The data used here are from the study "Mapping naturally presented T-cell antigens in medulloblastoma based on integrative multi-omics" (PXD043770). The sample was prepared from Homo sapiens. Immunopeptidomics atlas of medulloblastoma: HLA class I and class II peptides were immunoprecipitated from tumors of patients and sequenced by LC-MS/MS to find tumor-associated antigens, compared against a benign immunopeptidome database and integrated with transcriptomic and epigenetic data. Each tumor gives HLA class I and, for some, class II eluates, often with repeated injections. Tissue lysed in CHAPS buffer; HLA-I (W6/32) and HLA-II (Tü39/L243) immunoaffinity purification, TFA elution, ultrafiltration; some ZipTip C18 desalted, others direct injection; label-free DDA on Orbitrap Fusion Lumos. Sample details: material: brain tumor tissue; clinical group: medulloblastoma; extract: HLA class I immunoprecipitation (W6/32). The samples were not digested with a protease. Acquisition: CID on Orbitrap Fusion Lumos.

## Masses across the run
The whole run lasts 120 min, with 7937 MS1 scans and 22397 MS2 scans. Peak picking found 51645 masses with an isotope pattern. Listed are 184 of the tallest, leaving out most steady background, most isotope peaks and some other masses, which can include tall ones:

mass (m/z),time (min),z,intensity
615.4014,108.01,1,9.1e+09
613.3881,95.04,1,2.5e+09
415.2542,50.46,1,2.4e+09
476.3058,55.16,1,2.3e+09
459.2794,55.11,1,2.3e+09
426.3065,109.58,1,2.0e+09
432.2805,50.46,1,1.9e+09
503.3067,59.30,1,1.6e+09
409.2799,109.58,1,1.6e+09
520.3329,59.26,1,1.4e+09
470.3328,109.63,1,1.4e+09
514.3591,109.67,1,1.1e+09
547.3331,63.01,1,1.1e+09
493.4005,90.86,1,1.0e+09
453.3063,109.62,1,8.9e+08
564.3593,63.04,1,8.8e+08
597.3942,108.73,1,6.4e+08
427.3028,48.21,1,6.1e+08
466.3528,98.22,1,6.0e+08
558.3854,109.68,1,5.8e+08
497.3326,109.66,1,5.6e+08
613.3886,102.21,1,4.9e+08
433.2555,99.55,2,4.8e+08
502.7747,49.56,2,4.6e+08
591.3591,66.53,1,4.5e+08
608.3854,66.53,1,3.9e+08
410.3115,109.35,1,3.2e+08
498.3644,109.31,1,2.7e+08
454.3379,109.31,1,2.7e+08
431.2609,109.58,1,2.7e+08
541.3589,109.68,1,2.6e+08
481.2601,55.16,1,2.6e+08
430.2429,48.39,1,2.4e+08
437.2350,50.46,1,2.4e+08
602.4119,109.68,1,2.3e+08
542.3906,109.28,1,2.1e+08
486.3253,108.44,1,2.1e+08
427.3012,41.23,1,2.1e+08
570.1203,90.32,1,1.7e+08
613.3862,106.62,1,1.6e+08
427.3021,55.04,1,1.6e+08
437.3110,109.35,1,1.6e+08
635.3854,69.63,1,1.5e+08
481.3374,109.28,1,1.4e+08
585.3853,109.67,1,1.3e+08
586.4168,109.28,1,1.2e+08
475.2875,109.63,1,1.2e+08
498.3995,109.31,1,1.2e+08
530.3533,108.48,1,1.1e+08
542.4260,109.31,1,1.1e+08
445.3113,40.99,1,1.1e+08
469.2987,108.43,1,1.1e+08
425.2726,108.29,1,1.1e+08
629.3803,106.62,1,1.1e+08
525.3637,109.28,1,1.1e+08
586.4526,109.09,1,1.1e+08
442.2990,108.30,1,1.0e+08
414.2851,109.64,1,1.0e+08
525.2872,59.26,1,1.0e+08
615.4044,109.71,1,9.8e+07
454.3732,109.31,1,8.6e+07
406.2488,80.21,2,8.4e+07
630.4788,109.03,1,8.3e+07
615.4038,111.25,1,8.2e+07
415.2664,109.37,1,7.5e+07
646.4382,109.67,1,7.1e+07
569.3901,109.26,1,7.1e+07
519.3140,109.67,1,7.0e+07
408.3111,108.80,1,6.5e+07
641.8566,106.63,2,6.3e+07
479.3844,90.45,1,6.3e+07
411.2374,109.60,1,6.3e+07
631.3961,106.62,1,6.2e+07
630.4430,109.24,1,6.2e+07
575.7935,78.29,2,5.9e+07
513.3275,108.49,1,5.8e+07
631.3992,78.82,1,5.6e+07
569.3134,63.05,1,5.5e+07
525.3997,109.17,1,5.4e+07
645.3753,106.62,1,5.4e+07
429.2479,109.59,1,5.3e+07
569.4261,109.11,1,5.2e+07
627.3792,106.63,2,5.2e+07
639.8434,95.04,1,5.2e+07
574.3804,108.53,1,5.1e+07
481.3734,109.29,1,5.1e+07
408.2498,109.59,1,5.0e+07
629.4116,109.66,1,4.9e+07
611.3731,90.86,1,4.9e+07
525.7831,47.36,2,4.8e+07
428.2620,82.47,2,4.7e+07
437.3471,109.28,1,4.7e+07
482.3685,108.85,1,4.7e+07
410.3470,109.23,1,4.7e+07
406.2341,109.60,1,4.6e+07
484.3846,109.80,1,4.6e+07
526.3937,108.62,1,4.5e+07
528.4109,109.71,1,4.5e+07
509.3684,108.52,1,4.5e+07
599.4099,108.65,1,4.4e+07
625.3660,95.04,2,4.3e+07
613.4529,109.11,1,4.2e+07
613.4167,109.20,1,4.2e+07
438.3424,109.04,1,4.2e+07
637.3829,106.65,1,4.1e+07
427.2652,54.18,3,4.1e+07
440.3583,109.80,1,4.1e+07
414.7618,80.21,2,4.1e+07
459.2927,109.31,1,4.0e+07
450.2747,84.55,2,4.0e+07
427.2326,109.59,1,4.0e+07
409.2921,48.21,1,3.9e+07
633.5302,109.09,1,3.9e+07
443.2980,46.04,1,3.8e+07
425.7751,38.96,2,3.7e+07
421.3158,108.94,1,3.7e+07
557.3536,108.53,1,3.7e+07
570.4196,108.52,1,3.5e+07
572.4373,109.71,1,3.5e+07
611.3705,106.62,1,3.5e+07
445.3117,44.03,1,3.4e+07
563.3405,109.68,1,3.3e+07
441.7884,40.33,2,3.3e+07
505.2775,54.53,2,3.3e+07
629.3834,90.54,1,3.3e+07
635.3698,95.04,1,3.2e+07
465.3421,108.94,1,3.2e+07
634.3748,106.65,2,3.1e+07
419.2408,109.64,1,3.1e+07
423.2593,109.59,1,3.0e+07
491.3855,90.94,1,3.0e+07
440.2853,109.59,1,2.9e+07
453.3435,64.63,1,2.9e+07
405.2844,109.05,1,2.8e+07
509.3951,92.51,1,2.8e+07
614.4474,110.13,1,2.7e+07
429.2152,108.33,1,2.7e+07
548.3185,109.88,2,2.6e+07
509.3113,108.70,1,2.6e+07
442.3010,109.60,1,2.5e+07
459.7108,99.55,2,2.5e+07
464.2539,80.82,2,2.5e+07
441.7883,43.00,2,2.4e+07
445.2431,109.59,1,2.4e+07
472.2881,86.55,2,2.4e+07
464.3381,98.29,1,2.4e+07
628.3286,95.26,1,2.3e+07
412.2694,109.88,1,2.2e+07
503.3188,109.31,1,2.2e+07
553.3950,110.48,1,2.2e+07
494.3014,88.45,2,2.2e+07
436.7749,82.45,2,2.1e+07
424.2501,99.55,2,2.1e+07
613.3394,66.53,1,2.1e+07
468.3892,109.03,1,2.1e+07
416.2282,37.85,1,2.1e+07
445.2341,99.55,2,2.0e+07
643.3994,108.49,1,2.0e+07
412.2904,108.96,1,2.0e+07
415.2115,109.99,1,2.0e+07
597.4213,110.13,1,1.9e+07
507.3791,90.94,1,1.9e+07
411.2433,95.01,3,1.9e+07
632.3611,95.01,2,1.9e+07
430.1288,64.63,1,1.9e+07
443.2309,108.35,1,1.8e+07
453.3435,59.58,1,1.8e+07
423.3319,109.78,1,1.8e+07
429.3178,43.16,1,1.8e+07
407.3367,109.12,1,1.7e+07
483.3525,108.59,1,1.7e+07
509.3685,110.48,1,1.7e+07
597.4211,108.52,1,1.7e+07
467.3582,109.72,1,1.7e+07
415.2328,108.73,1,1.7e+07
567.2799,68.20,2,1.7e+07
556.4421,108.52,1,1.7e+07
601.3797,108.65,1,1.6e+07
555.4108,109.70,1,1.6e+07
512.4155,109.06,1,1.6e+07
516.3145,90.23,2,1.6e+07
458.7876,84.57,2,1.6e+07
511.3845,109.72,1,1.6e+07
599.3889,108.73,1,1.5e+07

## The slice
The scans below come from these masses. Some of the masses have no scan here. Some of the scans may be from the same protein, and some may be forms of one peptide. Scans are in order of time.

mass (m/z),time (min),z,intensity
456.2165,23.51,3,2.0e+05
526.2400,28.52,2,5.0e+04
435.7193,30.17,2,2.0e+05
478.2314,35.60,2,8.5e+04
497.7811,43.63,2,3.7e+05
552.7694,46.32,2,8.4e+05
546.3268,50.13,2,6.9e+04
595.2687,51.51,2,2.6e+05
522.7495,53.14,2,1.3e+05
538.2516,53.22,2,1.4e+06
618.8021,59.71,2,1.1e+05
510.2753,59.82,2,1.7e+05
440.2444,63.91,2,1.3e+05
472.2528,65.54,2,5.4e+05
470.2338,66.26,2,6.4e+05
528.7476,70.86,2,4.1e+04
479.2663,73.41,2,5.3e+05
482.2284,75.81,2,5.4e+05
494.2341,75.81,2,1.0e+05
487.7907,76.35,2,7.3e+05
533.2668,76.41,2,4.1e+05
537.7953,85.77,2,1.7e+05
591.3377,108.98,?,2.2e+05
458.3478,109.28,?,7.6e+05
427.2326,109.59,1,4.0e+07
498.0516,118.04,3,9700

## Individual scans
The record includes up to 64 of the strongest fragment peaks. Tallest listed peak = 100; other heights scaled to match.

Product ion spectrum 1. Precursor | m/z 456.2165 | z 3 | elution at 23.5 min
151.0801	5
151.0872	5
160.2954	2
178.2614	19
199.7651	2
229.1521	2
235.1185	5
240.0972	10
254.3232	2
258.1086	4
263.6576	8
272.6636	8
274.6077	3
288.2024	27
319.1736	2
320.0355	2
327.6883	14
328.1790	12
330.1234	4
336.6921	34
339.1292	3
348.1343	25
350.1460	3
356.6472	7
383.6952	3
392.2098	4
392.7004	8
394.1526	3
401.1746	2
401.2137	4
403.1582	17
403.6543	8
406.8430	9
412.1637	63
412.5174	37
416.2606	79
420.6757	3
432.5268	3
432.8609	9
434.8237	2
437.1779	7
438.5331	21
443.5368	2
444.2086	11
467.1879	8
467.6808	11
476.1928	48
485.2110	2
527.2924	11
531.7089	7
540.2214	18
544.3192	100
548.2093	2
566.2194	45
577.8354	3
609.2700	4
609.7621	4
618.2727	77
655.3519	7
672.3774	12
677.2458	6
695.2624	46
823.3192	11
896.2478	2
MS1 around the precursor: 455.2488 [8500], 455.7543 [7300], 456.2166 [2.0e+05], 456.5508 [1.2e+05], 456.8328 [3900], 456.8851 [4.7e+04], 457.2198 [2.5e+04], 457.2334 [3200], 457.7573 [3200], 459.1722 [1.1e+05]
Assigned peaks: 544.3192 = y4, 416.2606 = y3, 618.2727 = b10^2, 412.1637 = b7^2, 476.1928 = b8^2, 695.2624 = b6, 566.2194 = b5, 336.6921 = y5^2, 288.2024 = y2, 348.1343 = b6^2, 540.2214 = b9^2, 403.1582 = b7-18^2, 672.3774 = y5, 328.1790 = y5-17^2, 527.2924 = y4-17, 823.3192 = b7, 467.6808 = b8-17^2, 240.0972 = internal EQ-18, 403.6543 = b7-17^2, 467.1879 = b8-18^2, 272.6636 = y4^2, 392.7004 = y6-17^2, 655.3519 = y5-17, 437.1779 = b4, 531.7089 = b9-17^2, 677.2458 = b6-18, 235.1185 = b2, 609.7621 = b10-17^2, 258.1086 = internal EQ, 609.2700 = b10-18^2, 401.2137 = y6^2, 392.2098 = y6-18^2, 339.1292 = b6-18^2, 274.6077 = b5-18^2, 350.1460 = b3, 548.2093 = b5-18
Best candidate: HPDSEEQQQRL
Est. probability: 99%
Protein: Talin-1 (TLN1, Q9Y490)

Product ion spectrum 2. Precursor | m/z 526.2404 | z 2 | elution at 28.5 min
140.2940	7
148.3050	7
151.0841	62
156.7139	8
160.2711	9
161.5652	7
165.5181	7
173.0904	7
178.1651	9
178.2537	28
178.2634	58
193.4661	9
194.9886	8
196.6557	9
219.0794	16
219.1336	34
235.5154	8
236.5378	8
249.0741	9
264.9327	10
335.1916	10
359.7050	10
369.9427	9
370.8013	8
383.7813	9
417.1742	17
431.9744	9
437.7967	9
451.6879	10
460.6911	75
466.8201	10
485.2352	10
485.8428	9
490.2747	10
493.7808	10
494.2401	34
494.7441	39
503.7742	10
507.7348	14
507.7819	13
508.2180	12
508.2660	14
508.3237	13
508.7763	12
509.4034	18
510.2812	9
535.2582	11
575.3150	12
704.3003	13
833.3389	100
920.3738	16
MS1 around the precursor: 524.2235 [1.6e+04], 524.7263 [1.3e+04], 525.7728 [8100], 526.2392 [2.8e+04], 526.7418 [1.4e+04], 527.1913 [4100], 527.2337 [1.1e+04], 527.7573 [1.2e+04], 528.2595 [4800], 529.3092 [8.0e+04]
Assigned peaks: 833.3389 = b7, 460.6911 = b8^2, 494.7441 = prec-64^2 M+1, 494.2401 = prec-64^2, 219.1336 = y2, 417.1742 = b7^2, 920.3738 = b8, 219.0794 = b2, 704.3003 = b6, 575.3150 = y5, 451.6879 = b8-18^2
Best candidate: M(+15.99)AEERAESL
Est. probability: 98%
Protein: Dynactin subunit 1 (DCTN1, Q14203)

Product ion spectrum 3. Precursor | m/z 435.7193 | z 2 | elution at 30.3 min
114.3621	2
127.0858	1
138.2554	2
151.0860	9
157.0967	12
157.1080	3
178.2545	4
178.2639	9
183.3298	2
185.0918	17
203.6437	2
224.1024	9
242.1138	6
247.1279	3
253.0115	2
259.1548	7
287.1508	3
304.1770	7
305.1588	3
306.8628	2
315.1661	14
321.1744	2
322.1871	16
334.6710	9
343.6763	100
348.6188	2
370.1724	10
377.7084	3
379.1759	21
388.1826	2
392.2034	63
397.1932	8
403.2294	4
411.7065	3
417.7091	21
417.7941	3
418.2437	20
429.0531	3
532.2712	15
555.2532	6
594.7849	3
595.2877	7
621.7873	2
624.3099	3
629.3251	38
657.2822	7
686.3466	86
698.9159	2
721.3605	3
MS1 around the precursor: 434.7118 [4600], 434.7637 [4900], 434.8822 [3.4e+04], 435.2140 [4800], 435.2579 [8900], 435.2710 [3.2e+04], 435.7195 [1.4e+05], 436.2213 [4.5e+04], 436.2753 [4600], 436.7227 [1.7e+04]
Assigned peaks: 343.6763 = y6^2, 686.3466 = y6, 392.2034 = y7^2, 629.3251 = y5, 185.0918 = b2, 532.2712 = y4, 315.1661 = y5^2, 157.0967 = a2, 370.1724 = b7^2, 334.6710 = y6-18^2, 224.1024 = b3-18, 242.1138 = b3, 403.2294 = y3, 624.3099 = b6, 247.1279 = y2
Best candidate: SPGPERDL
Est. probability: 99%
Protein: CAP-Gly domain-containing linker protein 2 (CLIP2, Q9UDT6)

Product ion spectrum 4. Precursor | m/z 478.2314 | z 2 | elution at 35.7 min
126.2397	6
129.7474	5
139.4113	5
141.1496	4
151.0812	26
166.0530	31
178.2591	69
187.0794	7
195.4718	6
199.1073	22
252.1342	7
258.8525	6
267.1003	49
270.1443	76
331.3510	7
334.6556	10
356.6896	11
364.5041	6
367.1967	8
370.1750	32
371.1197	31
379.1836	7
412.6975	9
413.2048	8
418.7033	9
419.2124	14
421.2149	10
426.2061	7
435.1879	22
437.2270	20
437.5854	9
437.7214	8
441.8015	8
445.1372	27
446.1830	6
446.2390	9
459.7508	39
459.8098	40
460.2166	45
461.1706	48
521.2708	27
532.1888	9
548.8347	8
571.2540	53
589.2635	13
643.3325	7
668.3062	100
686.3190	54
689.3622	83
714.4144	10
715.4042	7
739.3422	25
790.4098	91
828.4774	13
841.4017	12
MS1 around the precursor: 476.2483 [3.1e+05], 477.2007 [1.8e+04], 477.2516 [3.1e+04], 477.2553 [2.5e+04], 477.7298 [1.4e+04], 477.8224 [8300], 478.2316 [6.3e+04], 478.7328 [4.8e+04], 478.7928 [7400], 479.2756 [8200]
Assigned peaks: 668.3062 = y7-18, 790.4098 = b9, 689.3622 = b8, 270.1443 = b3, 686.3190 = y7, 571.2540 = y6-18, 267.1003 = y2, 166.0530 = y1, 521.2708 = b6, 739.3422 = y8-18, 199.1073 = b2, 435.1879 = y4, 589.2635 = y6, 446.2390 = b5-18, 367.1967 = b4, 252.1342 = b3-18
Best candidate: TPAPPGPATM(+15.99)
Est. probability: 99%
Protein: Non-POU domain-containing octamer-binding protein (NONO, Q15233)

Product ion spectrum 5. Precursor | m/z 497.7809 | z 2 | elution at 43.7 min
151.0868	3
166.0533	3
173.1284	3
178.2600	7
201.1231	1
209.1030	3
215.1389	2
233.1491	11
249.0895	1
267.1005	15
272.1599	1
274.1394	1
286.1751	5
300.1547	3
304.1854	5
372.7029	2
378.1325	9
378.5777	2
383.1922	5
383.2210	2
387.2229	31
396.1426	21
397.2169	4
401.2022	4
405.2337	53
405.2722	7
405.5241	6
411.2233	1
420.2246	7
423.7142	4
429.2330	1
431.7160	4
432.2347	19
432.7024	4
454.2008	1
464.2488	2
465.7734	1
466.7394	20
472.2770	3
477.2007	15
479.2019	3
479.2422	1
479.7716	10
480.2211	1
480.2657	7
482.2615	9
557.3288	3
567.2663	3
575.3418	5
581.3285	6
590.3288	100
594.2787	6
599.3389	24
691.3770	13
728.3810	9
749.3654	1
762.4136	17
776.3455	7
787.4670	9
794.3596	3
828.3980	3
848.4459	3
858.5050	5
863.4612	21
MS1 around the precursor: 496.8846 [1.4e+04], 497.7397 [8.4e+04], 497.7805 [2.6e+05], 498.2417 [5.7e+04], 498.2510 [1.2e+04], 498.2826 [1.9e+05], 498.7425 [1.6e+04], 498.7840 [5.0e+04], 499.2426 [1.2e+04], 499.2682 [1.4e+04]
Assigned peaks: 590.3288 = b5, 405.2337 = y4, 387.2229 = y4-18, 863.4612 = b8, 432.2347 = b8^2, 762.4136 = b7, 691.3770 = b6, 233.1491 = y2, 420.2246 = b3, 575.3418 = y6, 286.1751 = y3-18, 304.1854 = y3, 173.1284 = internal VT-28, 848.4459 = y8-18, 557.3288 = y6-18, 215.1389 = y2-18, 372.7029 = b7-18^2, 201.1231 = internal VT, 274.1394 = internal TAT, 272.1599 = internal AVT
Best candidate: KYQAVTATL
Est. probability: 99%
Protein: Large ribosomal subunit protein uL13 (RPL13A, P40429) (or a close relative)

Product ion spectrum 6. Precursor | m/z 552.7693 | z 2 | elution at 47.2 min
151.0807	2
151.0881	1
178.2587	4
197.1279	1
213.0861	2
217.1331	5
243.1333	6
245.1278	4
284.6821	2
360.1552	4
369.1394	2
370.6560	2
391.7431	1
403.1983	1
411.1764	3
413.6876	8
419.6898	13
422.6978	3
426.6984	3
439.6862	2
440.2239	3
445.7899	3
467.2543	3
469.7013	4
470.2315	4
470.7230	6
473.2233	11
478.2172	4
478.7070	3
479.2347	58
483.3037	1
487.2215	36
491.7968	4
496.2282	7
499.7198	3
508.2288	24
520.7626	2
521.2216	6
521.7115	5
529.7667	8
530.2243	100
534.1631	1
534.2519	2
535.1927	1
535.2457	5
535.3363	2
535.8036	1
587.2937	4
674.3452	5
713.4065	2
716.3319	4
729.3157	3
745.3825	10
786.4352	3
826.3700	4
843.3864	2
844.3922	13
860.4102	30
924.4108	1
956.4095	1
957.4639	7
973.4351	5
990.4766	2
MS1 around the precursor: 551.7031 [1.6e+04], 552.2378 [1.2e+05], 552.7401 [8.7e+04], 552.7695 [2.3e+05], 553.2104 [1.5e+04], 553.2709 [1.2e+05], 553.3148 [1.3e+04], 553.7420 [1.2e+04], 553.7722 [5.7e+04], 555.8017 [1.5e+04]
Assigned peaks: 479.2347 = y8^2, 487.2215 = b8^2, 860.4102 = y7, 844.3922 = b7, 745.3825 = y6, 957.4639 = y8, 470.7230 = y8-17^2, 243.1333 = y2-18, 674.3452 = y5, 217.1331 = a2, 973.4351 = b8, 587.2937 = b5, 716.3319 = b6, 470.2315 = y8-18^2, 360.1552 = b3, 478.2172 = b8-18^2, 245.1278 = b2, 478.7070 = b8-17^2, 440.2239 = internal PDAR, 422.6978 = b7^2, 213.0861 = internal PD, 843.3864 = y7-17, 956.4095 = b8-17
Best candidate: FPDAREQEI
Est. probability: 99%
Protein: Non-POU domain-containing octamer-binding protein (NONO, Q15233)

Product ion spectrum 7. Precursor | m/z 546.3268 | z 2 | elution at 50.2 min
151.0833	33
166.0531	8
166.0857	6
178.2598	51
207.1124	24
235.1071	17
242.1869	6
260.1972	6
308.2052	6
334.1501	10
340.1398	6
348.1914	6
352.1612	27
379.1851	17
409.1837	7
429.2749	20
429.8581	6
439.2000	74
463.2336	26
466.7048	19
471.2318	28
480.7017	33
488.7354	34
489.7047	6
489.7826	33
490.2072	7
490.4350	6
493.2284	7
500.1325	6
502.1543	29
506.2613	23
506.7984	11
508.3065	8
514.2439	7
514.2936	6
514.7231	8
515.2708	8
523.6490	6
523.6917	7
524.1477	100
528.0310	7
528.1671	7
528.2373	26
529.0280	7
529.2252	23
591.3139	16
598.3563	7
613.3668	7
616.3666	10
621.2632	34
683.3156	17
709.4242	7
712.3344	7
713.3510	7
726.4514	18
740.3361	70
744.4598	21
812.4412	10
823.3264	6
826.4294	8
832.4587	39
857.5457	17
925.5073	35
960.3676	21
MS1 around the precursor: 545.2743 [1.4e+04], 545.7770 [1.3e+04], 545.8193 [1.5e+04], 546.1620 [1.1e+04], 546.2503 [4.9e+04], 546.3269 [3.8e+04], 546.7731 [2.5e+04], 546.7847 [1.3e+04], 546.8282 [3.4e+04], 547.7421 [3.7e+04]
Assigned peaks: 832.4587 = b7, 207.1124 = a2, 744.4598 = y6, 429.2749 = y7^2, 726.4514 = y6-18, 235.1071 = b2, 857.5457 = y7, 591.3139 = b5, 616.3666 = y5, 598.3563 = y5-18, 348.1914 = b3, 260.1972 = y2, 242.1869 = y2-18
Best candidate: AYLKDLQKL
Est. probability: 99%
Protein: Leucine-rich repeat protein SHOC-2 (SHOC2, Q9UQ13)

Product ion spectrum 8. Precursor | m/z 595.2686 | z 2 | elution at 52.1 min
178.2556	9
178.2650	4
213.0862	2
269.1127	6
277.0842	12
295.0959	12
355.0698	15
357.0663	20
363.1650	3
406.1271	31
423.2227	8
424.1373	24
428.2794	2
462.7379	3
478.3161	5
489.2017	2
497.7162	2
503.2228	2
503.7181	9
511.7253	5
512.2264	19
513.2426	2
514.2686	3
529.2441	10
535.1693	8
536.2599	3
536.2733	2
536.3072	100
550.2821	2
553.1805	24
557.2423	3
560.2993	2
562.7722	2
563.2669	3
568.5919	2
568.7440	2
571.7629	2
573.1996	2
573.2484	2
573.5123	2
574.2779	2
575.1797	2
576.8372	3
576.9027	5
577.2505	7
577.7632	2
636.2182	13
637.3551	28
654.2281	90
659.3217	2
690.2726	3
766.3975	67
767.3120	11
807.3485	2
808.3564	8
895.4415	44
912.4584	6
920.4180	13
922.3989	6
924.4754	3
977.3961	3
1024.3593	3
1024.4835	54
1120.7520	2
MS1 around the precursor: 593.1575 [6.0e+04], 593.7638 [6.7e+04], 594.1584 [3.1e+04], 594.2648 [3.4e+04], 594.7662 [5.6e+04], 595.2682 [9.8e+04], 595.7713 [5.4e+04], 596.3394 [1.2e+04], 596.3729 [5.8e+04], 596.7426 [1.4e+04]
Assigned peaks: 536.3072 = b5, 654.2281 = y5, 766.3975 = b7, 1024.4835 = b9, 895.4415 = b8, 406.1271 = y3-18, 637.3551 = b6, 424.1373 = y3, 553.1805 = y4, 636.2182 = y5-18, 295.0959 = y2, 277.0842 = y2-18, 767.3120 = y6, 535.1693 = y4-18, 423.2227 = b4, 563.2669 = prec-64^2, 213.0862 = internal PD
Best candidate: LPPDITEEEM(+15.99)
Est. probability: 99%
Protein: Non-POU domain-containing octamer-binding protein (NONO, Q15233)

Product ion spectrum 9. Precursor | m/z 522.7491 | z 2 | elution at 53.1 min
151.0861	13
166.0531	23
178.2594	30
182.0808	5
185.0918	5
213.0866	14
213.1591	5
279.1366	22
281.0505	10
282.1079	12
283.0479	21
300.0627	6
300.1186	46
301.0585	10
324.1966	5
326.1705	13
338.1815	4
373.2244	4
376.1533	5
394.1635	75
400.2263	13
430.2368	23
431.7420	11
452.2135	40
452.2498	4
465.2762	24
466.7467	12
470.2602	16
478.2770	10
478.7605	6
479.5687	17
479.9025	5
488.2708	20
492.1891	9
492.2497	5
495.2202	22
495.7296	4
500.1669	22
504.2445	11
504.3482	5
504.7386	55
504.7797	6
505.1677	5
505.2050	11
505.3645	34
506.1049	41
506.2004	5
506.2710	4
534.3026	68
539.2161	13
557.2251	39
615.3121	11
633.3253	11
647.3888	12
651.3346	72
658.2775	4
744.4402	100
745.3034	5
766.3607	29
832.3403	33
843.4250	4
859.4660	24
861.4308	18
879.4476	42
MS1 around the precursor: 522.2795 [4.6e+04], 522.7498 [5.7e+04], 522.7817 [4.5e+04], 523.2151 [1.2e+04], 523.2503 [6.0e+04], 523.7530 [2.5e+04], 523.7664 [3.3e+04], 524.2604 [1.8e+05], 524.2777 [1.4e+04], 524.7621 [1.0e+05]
Assigned peaks: 394.1635 = y3, 651.3346 = b6, 879.4476 = b8, 557.2251 = y4, 832.3403 = y7, 766.3607 = b7, 166.0531 = y1, 279.1366 = y2, 488.2708 = b5, 861.4308 = b8-18, 470.2602 = b5-18, 539.2161 = y4-18, 633.3253 = b6-18, 376.1533 = y3-18, 213.1591 = b2, 745.3034 = y6, 658.2775 = y5
Best candidate: LVSSTYDLM(+15.99)
Est. probability: 99%
Protein: Perilipin-2 (PLIN2, Q99541)
Probably mixed in: SPDPLPVRY [z=2] - 182.0808 = y1, 185.0918 = b2, 300.1186 = b3, 338.1815 = y2, 534.3026 = y4, 647.3888 = y5, 744.4402 = y6, 859.4660 = y7

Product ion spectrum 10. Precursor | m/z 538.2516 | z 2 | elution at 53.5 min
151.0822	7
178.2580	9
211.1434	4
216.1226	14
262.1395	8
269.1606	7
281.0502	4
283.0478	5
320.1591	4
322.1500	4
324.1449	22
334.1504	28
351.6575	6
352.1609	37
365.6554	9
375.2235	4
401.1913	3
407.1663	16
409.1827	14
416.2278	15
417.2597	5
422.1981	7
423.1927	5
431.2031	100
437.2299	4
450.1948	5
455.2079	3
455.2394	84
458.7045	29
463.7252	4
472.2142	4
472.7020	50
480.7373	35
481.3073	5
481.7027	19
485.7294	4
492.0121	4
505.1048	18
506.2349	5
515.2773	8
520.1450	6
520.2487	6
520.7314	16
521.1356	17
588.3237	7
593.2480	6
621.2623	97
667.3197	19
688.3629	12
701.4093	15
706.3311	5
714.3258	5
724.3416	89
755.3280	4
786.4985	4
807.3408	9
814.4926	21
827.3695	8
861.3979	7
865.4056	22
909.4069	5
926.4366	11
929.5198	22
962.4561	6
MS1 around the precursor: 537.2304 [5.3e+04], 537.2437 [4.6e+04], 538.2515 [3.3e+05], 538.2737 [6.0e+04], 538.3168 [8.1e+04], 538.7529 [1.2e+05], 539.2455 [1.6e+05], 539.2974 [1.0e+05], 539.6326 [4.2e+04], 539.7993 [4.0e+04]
Assigned peaks: 431.2031 = y7^2, 621.2623 = b6, 724.3416 = y6, 455.2394 = y3, 472.7020 = b8^2, 352.1609 = b3, 480.7373 = y8^2, 334.1504 = b3-18, 324.1449 = internal WH, 667.3197 = y5, 407.1663 = internal HGPD, 409.1827 = b4, 807.3408 = b7, 422.1981 = y7-18^2, 269.1606 = y2, 861.3979 = y7, 706.3311 = y6-18, 506.2349 = b5, 437.2299 = y3-18
Best candidate: DVHGPDWHL
Est. probability: 99%
Protein: Neuroblast differentiation-associated protein AHNAK (AHNAK, Q09666)

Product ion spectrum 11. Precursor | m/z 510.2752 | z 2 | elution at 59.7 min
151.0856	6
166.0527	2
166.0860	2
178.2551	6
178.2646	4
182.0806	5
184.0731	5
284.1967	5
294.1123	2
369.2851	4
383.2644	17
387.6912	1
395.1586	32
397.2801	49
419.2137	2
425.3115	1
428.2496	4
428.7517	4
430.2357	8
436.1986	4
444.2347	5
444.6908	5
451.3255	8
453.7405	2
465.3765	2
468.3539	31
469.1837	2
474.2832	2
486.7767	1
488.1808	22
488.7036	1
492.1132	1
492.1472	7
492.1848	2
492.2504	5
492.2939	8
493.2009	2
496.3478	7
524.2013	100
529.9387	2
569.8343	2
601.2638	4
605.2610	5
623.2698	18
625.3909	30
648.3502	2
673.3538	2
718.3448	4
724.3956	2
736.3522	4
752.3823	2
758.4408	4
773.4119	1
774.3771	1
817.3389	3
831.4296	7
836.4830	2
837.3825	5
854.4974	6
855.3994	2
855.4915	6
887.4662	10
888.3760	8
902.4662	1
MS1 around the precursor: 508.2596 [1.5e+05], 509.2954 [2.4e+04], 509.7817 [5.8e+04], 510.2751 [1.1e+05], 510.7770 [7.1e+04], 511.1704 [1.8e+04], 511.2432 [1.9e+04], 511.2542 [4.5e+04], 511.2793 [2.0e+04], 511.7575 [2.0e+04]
Assigned peaks: 524.2013 = y4, 397.2801 = b4, 395.1586 = y3, 468.3539 = a5, 625.3909 = b6, 623.2698 = y5, 496.3478 = b5, 831.4296 = y7-18, 854.4974 = b8, 284.1967 = b3, 605.2610 = y5-18, 736.3522 = y6, 369.2851 = a4, 718.3448 = y6-18, 836.4830 = b8-18, 166.0527 = y1, 294.1123 = y2, 902.4662 = y8-18
Best candidate: VALLVETQM(+15.99)
Est. probability: 99%
Protein: SWI/SNF complex subunit SMARCC1 (SMARCC1, Q92922) (or a close relative)

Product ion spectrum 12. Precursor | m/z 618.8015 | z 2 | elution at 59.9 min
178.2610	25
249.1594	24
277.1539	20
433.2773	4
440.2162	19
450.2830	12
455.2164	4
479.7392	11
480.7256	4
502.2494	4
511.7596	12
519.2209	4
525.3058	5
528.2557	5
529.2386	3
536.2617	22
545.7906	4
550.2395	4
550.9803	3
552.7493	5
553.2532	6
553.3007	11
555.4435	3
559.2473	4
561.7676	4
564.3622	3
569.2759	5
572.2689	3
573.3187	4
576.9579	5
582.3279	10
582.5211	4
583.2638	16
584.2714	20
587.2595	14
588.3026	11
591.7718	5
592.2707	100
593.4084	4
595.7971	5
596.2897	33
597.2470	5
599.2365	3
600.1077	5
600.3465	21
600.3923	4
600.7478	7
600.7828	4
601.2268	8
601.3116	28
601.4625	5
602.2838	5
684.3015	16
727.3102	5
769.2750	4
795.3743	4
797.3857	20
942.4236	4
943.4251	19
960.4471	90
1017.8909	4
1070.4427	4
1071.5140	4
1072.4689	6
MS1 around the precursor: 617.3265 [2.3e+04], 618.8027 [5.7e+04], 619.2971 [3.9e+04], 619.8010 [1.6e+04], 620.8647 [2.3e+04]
Assigned peaks: 960.4471 = y7, 249.1594 = a2, 536.2617 = b8^2, 797.3857 = y6, 277.1539 = b2, 440.2162 = b3, 943.4251 = b7, 684.3015 = y5, 553.3007 = b4, 553.2532 = y8-18^2, 569.2759 = y4, 525.3058 = a4, 1071.5140 = b8, 480.7256 = y7^2, 519.2209 = internal DM(+15.99)QK
Best candidate: IYYIDM(+15.99)QKF
Est. probability: 99%
Protein: BTB/POZ domain-containing protein KCTD3 (KCTD3, Q9Y597)

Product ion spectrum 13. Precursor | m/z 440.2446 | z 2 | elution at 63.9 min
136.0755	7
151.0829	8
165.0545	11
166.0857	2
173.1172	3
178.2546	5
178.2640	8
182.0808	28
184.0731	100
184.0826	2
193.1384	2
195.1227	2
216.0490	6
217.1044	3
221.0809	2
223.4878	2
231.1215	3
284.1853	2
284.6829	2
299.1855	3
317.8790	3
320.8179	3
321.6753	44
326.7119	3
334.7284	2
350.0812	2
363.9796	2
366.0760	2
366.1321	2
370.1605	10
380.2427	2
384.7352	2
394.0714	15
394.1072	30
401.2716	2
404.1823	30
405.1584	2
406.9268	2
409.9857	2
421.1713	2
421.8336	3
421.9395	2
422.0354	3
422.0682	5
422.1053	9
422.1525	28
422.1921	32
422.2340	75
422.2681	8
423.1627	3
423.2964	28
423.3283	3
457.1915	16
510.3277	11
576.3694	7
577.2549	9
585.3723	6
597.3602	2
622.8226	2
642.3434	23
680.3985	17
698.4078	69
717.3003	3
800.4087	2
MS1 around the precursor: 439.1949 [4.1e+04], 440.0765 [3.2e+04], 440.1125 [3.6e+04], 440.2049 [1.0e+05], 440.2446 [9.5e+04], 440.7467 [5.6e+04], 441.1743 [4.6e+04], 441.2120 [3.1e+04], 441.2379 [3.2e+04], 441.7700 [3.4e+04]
Assigned peaks: 698.4078 = b7, 182.0808 = y1, 423.2964 = b4, 680.3985 = b7-18, 457.1915 = y4, 510.3277 = b5, 370.1605 = y3, 136.0755 = immonium Y, 597.3602 = b6
Best candidate: LPLVSSTY
Est. probability: 98%
Protein: Perilipin-2 (PLIN2, Q99541)

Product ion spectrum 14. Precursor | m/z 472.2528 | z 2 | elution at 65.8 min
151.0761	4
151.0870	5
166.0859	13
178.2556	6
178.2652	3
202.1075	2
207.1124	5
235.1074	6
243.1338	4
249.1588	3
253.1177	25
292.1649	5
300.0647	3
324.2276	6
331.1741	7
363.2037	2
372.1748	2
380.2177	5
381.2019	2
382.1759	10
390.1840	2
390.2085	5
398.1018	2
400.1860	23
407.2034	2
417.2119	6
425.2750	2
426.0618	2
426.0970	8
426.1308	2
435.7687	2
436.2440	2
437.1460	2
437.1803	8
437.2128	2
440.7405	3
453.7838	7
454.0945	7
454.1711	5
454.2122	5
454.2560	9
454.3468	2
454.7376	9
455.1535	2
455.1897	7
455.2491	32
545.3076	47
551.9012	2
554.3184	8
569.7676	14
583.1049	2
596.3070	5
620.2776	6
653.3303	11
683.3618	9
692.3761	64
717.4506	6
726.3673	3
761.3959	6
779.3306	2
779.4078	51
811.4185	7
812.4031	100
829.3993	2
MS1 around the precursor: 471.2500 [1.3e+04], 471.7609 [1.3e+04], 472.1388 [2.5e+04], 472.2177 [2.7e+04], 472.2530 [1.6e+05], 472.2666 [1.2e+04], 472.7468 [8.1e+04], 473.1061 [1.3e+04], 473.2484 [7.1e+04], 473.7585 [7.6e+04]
Assigned peaks: 812.4031 = b7, 683.3618 = b6, 554.3184 = b5, 324.2276 = b3, 620.2776 = y5, 243.1338 = y2-18, 425.2750 = b4, 390.1840 = y3, 372.1748 = y3-18
Best candidate: LPLTEEEL
Est. probability: 98%
Protein: Perilipin-2 (PLIN2, Q99541)
Probably mixed in: KYGPVFSF [z=2] - 166.0859 = y1, 253.1177 = y2, 292.1649 = b2, 400.1860 = y3, 545.3076 = b5, 596.3070 = y5, 653.3303 = y6, 692.3761 = b6, 779.4078 = b7

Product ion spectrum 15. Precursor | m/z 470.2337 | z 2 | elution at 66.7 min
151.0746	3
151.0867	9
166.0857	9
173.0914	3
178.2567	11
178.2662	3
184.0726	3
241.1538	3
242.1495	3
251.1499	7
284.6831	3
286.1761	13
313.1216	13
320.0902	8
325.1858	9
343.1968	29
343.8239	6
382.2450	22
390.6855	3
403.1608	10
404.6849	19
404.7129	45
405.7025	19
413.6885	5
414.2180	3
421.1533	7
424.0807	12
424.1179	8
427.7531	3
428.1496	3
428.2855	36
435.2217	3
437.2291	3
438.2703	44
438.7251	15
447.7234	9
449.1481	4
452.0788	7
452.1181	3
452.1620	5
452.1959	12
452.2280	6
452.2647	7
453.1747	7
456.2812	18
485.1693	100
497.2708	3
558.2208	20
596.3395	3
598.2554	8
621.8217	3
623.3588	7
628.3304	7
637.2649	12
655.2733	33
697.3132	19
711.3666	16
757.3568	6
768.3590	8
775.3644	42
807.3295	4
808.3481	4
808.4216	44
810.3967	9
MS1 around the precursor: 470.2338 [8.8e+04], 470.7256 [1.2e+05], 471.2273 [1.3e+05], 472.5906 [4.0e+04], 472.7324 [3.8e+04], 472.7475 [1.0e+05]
Assigned peaks: 404.7129 = y7^2, 808.4216 = y7, 382.2450 = y3, 558.2208 = b5, 404.6849 = b7^2, 711.3666 = y6, 251.1499 = y2-18, 497.2708 = y4, 596.3395 = y5
Best candidate: MPDVDLHL
Est. probability: 99%
Protein: Neuroblast differentiation-associated protein AHNAK (AHNAK, Q09666)
Probably mixed in: TAIGIGDM(+15.99)F [z=2] - 166.0857 = y1, 173.0914 = b2, 286.1761 = b3, 313.1216 = y2, 343.1968 = b4, 428.1496 = y3, 456.2812 = b5, 485.1693 = y4, 598.2554 = y5, 628.3304 = b7, 655.2733 = y6, 768.3590 = y7, 775.3644 = b8

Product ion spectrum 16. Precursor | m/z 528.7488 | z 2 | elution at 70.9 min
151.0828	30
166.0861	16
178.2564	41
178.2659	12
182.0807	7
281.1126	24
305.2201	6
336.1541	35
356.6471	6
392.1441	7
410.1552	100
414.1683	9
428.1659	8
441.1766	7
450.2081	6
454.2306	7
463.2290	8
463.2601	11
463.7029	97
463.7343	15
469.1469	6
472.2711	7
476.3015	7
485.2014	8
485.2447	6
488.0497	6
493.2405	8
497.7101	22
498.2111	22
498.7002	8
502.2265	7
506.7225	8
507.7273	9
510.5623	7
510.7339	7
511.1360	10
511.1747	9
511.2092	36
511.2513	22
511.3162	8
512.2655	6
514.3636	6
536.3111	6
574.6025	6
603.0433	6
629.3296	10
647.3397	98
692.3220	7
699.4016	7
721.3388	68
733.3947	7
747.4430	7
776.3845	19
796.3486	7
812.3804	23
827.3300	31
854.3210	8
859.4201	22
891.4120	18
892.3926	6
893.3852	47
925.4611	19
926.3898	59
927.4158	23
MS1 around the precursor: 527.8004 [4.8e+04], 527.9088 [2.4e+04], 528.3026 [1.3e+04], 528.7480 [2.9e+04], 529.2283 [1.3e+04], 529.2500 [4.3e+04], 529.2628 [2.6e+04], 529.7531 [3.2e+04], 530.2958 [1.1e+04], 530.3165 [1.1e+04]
Assigned peaks: 410.1552 = y3, 647.3397 = b6, 721.3388 = y6, 336.1541 = b3, 281.1126 = y2, 776.3845 = b7, 891.4120 = b8, 166.0861 = y1, 629.3296 = b6-18, 392.1441 = y3-18
Best candidate: AYTPTIEDF
Est. probability: 98%
Protein: Dexamethasone-induced Ras-related protein 1 (RASD1, Q9Y272)

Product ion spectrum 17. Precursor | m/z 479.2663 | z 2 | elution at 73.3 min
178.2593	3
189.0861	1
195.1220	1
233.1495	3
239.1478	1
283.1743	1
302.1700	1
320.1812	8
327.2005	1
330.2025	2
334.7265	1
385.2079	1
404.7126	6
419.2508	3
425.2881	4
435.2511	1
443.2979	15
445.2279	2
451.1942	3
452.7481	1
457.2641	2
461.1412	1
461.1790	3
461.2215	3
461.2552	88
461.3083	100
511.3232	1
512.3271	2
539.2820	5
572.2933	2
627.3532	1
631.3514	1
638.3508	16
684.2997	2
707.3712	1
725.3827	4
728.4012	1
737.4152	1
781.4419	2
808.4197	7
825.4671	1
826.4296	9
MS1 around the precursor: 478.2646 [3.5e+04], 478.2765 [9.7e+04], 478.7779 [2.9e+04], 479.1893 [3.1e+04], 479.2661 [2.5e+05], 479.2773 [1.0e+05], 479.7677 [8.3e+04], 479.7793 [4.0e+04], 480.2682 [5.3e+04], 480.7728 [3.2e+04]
Assigned peaks: 638.3508 = b6, 826.4296 = b8, 320.1812 = y3, 808.4197 = b8-18, 539.2820 = b5, 725.3827 = b7, 419.2508 = y4, 233.1495 = y2, 825.4671 = y8-18, 302.1700 = y3-18, 707.3712 = b7-18, 283.1743 = a3
Best candidate: NPVDIVSTL
Est. probability: 99%
Protein: Histone acetyltransferase KAT7 (KAT7, O95251)

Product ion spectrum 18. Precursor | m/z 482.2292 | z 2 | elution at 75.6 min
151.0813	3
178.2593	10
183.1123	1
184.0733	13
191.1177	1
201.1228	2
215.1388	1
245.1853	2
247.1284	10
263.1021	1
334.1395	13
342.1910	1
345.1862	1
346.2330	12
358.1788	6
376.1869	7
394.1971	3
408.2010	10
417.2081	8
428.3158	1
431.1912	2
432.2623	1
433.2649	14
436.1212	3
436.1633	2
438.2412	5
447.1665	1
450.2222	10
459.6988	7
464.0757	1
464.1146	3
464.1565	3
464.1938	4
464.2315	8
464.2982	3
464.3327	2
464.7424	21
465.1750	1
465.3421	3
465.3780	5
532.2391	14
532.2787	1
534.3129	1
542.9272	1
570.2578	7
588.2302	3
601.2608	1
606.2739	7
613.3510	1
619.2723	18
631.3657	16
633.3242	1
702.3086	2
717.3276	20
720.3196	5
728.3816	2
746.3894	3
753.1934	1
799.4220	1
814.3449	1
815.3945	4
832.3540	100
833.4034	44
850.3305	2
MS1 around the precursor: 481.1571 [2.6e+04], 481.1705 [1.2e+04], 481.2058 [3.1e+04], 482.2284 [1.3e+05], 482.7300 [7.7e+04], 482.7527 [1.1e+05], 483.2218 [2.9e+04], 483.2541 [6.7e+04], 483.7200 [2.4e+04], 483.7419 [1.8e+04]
Assigned peaks: 832.3540 = b7, 717.3276 = b6, 247.1284 = y2, 570.2578 = b5, 606.2739 = y5, 376.1869 = y3-18, 358.1788 = b3, 394.1971 = y3, 814.3449 = b7-18
Best candidate: IPM(+15.99)PDFDL
Est. probability: 90%
Protein: Neuroblast differentiation-associated protein AHNAK (AHNAK, Q09666)
Probably mixed in: AFDPTSTLL [z=2] - 245.1853 = y2, 334.1395 = b3, 346.2330 = y3, 431.1912 = b4, 433.2649 = y4, 532.2391 = b5, 534.3129 = y5, 619.2723 = b6, 631.3657 = y6, 720.3196 = b7, 746.3894 = y7, 833.4034 = b8

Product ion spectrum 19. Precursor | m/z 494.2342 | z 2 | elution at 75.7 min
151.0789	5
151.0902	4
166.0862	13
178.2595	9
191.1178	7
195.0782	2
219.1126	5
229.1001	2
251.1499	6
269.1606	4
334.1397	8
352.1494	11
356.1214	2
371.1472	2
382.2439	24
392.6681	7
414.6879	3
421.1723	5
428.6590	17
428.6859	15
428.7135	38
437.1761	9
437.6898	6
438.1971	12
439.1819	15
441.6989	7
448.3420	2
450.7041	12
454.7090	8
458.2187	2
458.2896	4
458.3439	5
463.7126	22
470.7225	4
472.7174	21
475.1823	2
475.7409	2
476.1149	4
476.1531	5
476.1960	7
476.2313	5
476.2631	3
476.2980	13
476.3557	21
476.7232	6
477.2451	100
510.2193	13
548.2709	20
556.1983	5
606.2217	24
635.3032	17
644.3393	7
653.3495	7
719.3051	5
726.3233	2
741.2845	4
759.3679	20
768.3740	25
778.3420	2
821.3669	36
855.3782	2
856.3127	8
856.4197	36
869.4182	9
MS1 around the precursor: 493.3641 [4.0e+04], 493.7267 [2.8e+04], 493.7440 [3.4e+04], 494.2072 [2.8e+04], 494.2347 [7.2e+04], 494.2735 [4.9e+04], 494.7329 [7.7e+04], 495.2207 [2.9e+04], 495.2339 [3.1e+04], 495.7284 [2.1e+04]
Assigned peaks: 428.7135 = y7^2, 856.4197 = y7, 382.2439 = y3, 606.2217 = b5, 759.3679 = y6, 428.6859 = b7^2, 644.3393 = y5, 251.1499 = y2-18, 719.3051 = b6, 269.1606 = y2, 229.1001 = b2, 475.1823 = internal PDFD
Best candidate: MPDFDLHL
Est. probability: 99%
Protein: Neuroblast differentiation-associated protein AHNAK (AHNAK, Q09666)
Probably mixed in: TFDIASDAF [z=2] - 166.0862 = y1, 352.1494 = y3, 439.1819 = y4, 510.2193 = y5, 548.2709 = b5, 635.3032 = b6, 821.3669 = b8

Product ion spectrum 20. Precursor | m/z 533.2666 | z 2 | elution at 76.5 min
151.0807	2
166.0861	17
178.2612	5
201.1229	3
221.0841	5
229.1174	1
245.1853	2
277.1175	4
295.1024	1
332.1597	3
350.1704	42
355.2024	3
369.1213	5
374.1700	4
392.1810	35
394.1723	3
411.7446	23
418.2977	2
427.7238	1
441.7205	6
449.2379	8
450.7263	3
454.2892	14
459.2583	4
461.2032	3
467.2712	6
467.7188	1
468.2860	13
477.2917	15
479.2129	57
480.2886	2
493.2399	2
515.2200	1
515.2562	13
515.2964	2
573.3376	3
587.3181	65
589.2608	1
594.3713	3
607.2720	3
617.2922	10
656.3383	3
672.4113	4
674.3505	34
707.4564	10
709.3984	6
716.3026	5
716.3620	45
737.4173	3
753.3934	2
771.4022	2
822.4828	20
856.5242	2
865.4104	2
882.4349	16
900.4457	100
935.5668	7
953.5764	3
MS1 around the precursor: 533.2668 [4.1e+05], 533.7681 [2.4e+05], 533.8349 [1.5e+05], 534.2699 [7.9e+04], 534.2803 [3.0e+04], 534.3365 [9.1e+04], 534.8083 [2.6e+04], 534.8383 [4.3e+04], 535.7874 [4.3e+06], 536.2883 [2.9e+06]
Assigned peaks: 900.4457 = b8, 587.3181 = b5, 479.2129 = y4, 392.1810 = y3, 674.3505 = b6, 166.0861 = y1, 882.4349 = b8-18, 459.2583 = b4, 277.1175 = y2-18, 374.1700 = y3-18, 656.3383 = b6-18, 607.2720 = y5, 461.2032 = y4-18, 771.4022 = b7, 753.3934 = b7-18, 589.2608 = y5-18
Best candidate: LPTFQSPEF
Est. probability: 99%
Protein: Sorting nexin-5 (SNX5, Q9Y5X3)
Probably mixed in: IFIAQVNNF [z=2] - 394.1723 = y3, 493.2399 = y4, 573.3376 = b5, 672.4113 = b6

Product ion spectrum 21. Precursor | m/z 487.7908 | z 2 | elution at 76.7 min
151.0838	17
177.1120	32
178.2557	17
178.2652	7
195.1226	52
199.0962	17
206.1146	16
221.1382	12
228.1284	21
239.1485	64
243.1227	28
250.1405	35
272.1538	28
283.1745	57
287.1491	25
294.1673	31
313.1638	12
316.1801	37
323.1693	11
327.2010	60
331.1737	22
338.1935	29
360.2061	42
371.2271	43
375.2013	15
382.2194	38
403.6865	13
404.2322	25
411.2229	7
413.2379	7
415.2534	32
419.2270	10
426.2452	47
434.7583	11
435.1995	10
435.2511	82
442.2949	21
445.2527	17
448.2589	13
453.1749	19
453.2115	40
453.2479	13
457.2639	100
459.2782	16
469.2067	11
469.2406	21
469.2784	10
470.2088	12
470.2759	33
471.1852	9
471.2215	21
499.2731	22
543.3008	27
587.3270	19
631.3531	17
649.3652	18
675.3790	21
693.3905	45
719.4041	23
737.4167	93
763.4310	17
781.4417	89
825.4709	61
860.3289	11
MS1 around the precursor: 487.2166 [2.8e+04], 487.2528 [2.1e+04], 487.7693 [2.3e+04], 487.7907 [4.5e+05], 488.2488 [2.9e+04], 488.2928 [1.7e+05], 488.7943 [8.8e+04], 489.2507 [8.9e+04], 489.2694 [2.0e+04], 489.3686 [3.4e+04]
Assigned peaks: nothing assigned
Best candidate: not identified

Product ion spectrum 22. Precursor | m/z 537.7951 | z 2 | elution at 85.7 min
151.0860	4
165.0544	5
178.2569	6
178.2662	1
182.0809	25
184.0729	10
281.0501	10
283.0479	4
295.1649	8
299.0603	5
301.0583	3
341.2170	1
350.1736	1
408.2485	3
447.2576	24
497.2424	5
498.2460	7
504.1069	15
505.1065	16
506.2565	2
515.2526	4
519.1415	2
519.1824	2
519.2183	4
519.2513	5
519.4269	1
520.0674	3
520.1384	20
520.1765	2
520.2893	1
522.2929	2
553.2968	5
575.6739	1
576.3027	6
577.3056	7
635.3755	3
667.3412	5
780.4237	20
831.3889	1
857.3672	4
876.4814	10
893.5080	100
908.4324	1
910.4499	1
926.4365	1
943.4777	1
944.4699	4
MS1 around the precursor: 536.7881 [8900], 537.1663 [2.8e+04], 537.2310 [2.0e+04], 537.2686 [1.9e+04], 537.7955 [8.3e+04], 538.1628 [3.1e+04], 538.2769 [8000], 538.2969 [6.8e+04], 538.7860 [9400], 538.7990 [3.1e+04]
Assigned peaks: 893.5080 = b8, 182.0809 = y1, 780.4237 = b7, 876.4814 = b8-17, 295.1649 = y2, 553.2968 = b5, 667.3412 = b6, 408.2485 = y3, 635.3755 = y5, 522.2929 = y4, 341.2170 = internal VQL
Best candidate: DPVQLNLLY
Est. probability: 99%
Protein: Talin-1 (TLN1, Q9Y490) (or a close relative)

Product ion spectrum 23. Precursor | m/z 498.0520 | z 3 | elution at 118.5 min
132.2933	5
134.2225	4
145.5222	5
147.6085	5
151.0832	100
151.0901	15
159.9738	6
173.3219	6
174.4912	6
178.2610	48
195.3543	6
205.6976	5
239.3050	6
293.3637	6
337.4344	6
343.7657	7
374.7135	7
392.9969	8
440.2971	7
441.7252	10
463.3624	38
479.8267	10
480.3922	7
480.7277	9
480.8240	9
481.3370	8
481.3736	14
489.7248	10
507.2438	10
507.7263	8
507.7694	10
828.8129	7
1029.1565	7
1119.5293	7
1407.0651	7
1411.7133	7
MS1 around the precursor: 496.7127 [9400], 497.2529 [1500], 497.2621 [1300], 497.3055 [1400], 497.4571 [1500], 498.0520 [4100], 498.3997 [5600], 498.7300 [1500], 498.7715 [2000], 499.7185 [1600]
Assigned peaks: nothing assigned
Best candidate: unknown

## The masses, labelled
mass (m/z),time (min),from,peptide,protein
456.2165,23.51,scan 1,HPDSEEQQQRL,TLN1
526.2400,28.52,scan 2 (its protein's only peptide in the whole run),M(+15.99)AEERAESL,DCTN1 (rests on one peptide)
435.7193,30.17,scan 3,SPGPERDL,CLIP2
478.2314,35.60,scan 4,TPAPPGPATM(+15.99),NONO
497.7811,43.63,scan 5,KYQAVTATL,RPL13A (or a close relative)
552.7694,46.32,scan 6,FPDAREQEI,NONO
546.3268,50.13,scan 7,AYLKDLQKL,SHOC2
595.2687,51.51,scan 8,LPPDITEEEM(+15.99),NONO
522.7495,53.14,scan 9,LVSSTYDLM(+15.99),PLIN2
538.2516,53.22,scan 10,DVHGPDWHL,AHNAK
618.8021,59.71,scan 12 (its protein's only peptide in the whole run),IYYIDM(+15.99)QKF,KCTD3 (rests on one peptide)
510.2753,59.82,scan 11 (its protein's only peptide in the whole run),VALLVETQM(+15.99),SMARCC1 (or a close relative) (rests on one peptide)
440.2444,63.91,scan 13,LPLVSSTY,PLIN2
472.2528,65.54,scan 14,LPLTEEEL,PLIN2
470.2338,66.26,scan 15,MPDVDLHL,AHNAK
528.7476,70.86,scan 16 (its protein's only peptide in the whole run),AYTPTIEDF,RASD1 (rests on one peptide)
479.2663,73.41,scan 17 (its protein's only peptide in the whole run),NPVDIVSTL,KAT7 (rests on one peptide)
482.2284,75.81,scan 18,IPM(+15.99)PDFDL,AHNAK
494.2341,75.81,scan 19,MPDFDLHL,AHNAK
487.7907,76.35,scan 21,unknown,-
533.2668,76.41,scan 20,LPTFQSPEF,SNX5
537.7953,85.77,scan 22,DPVQLNLLY,TLN1 (or a close relative)
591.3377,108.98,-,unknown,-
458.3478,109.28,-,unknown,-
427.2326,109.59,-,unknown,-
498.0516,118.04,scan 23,unknown,-

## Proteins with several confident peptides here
- Scans 1 and 22: 2 peptides of Talin-1 (TLN1, Q9Y490). These scans cover residues 208-216 and 880-890 of its 2541 residues. 1 of the peptides could also come from a close relative.
- Scans 4, 6 and 8: 3 peptides of Non-POU domain-containing octamer-binding protein (NONO, Q15233). These scans cover residues 81-90, 374-382 and 410-419 of its 471 residues.
- Scans 9, 13 and 14: 3 peptides of Perilipin-2 (PLIN2, Q99541). These scans cover residues 19-29 and 191-198 of its 437 residues.
- Scans 10, 15, 18 and 19: 4 peptides of Neuroblast differentiation-associated protein AHNAK (AHNAK, Q09666). These scans cover residues 739-747, 820-827, 2581-2588 and 2963-2970 of its 5890 residues.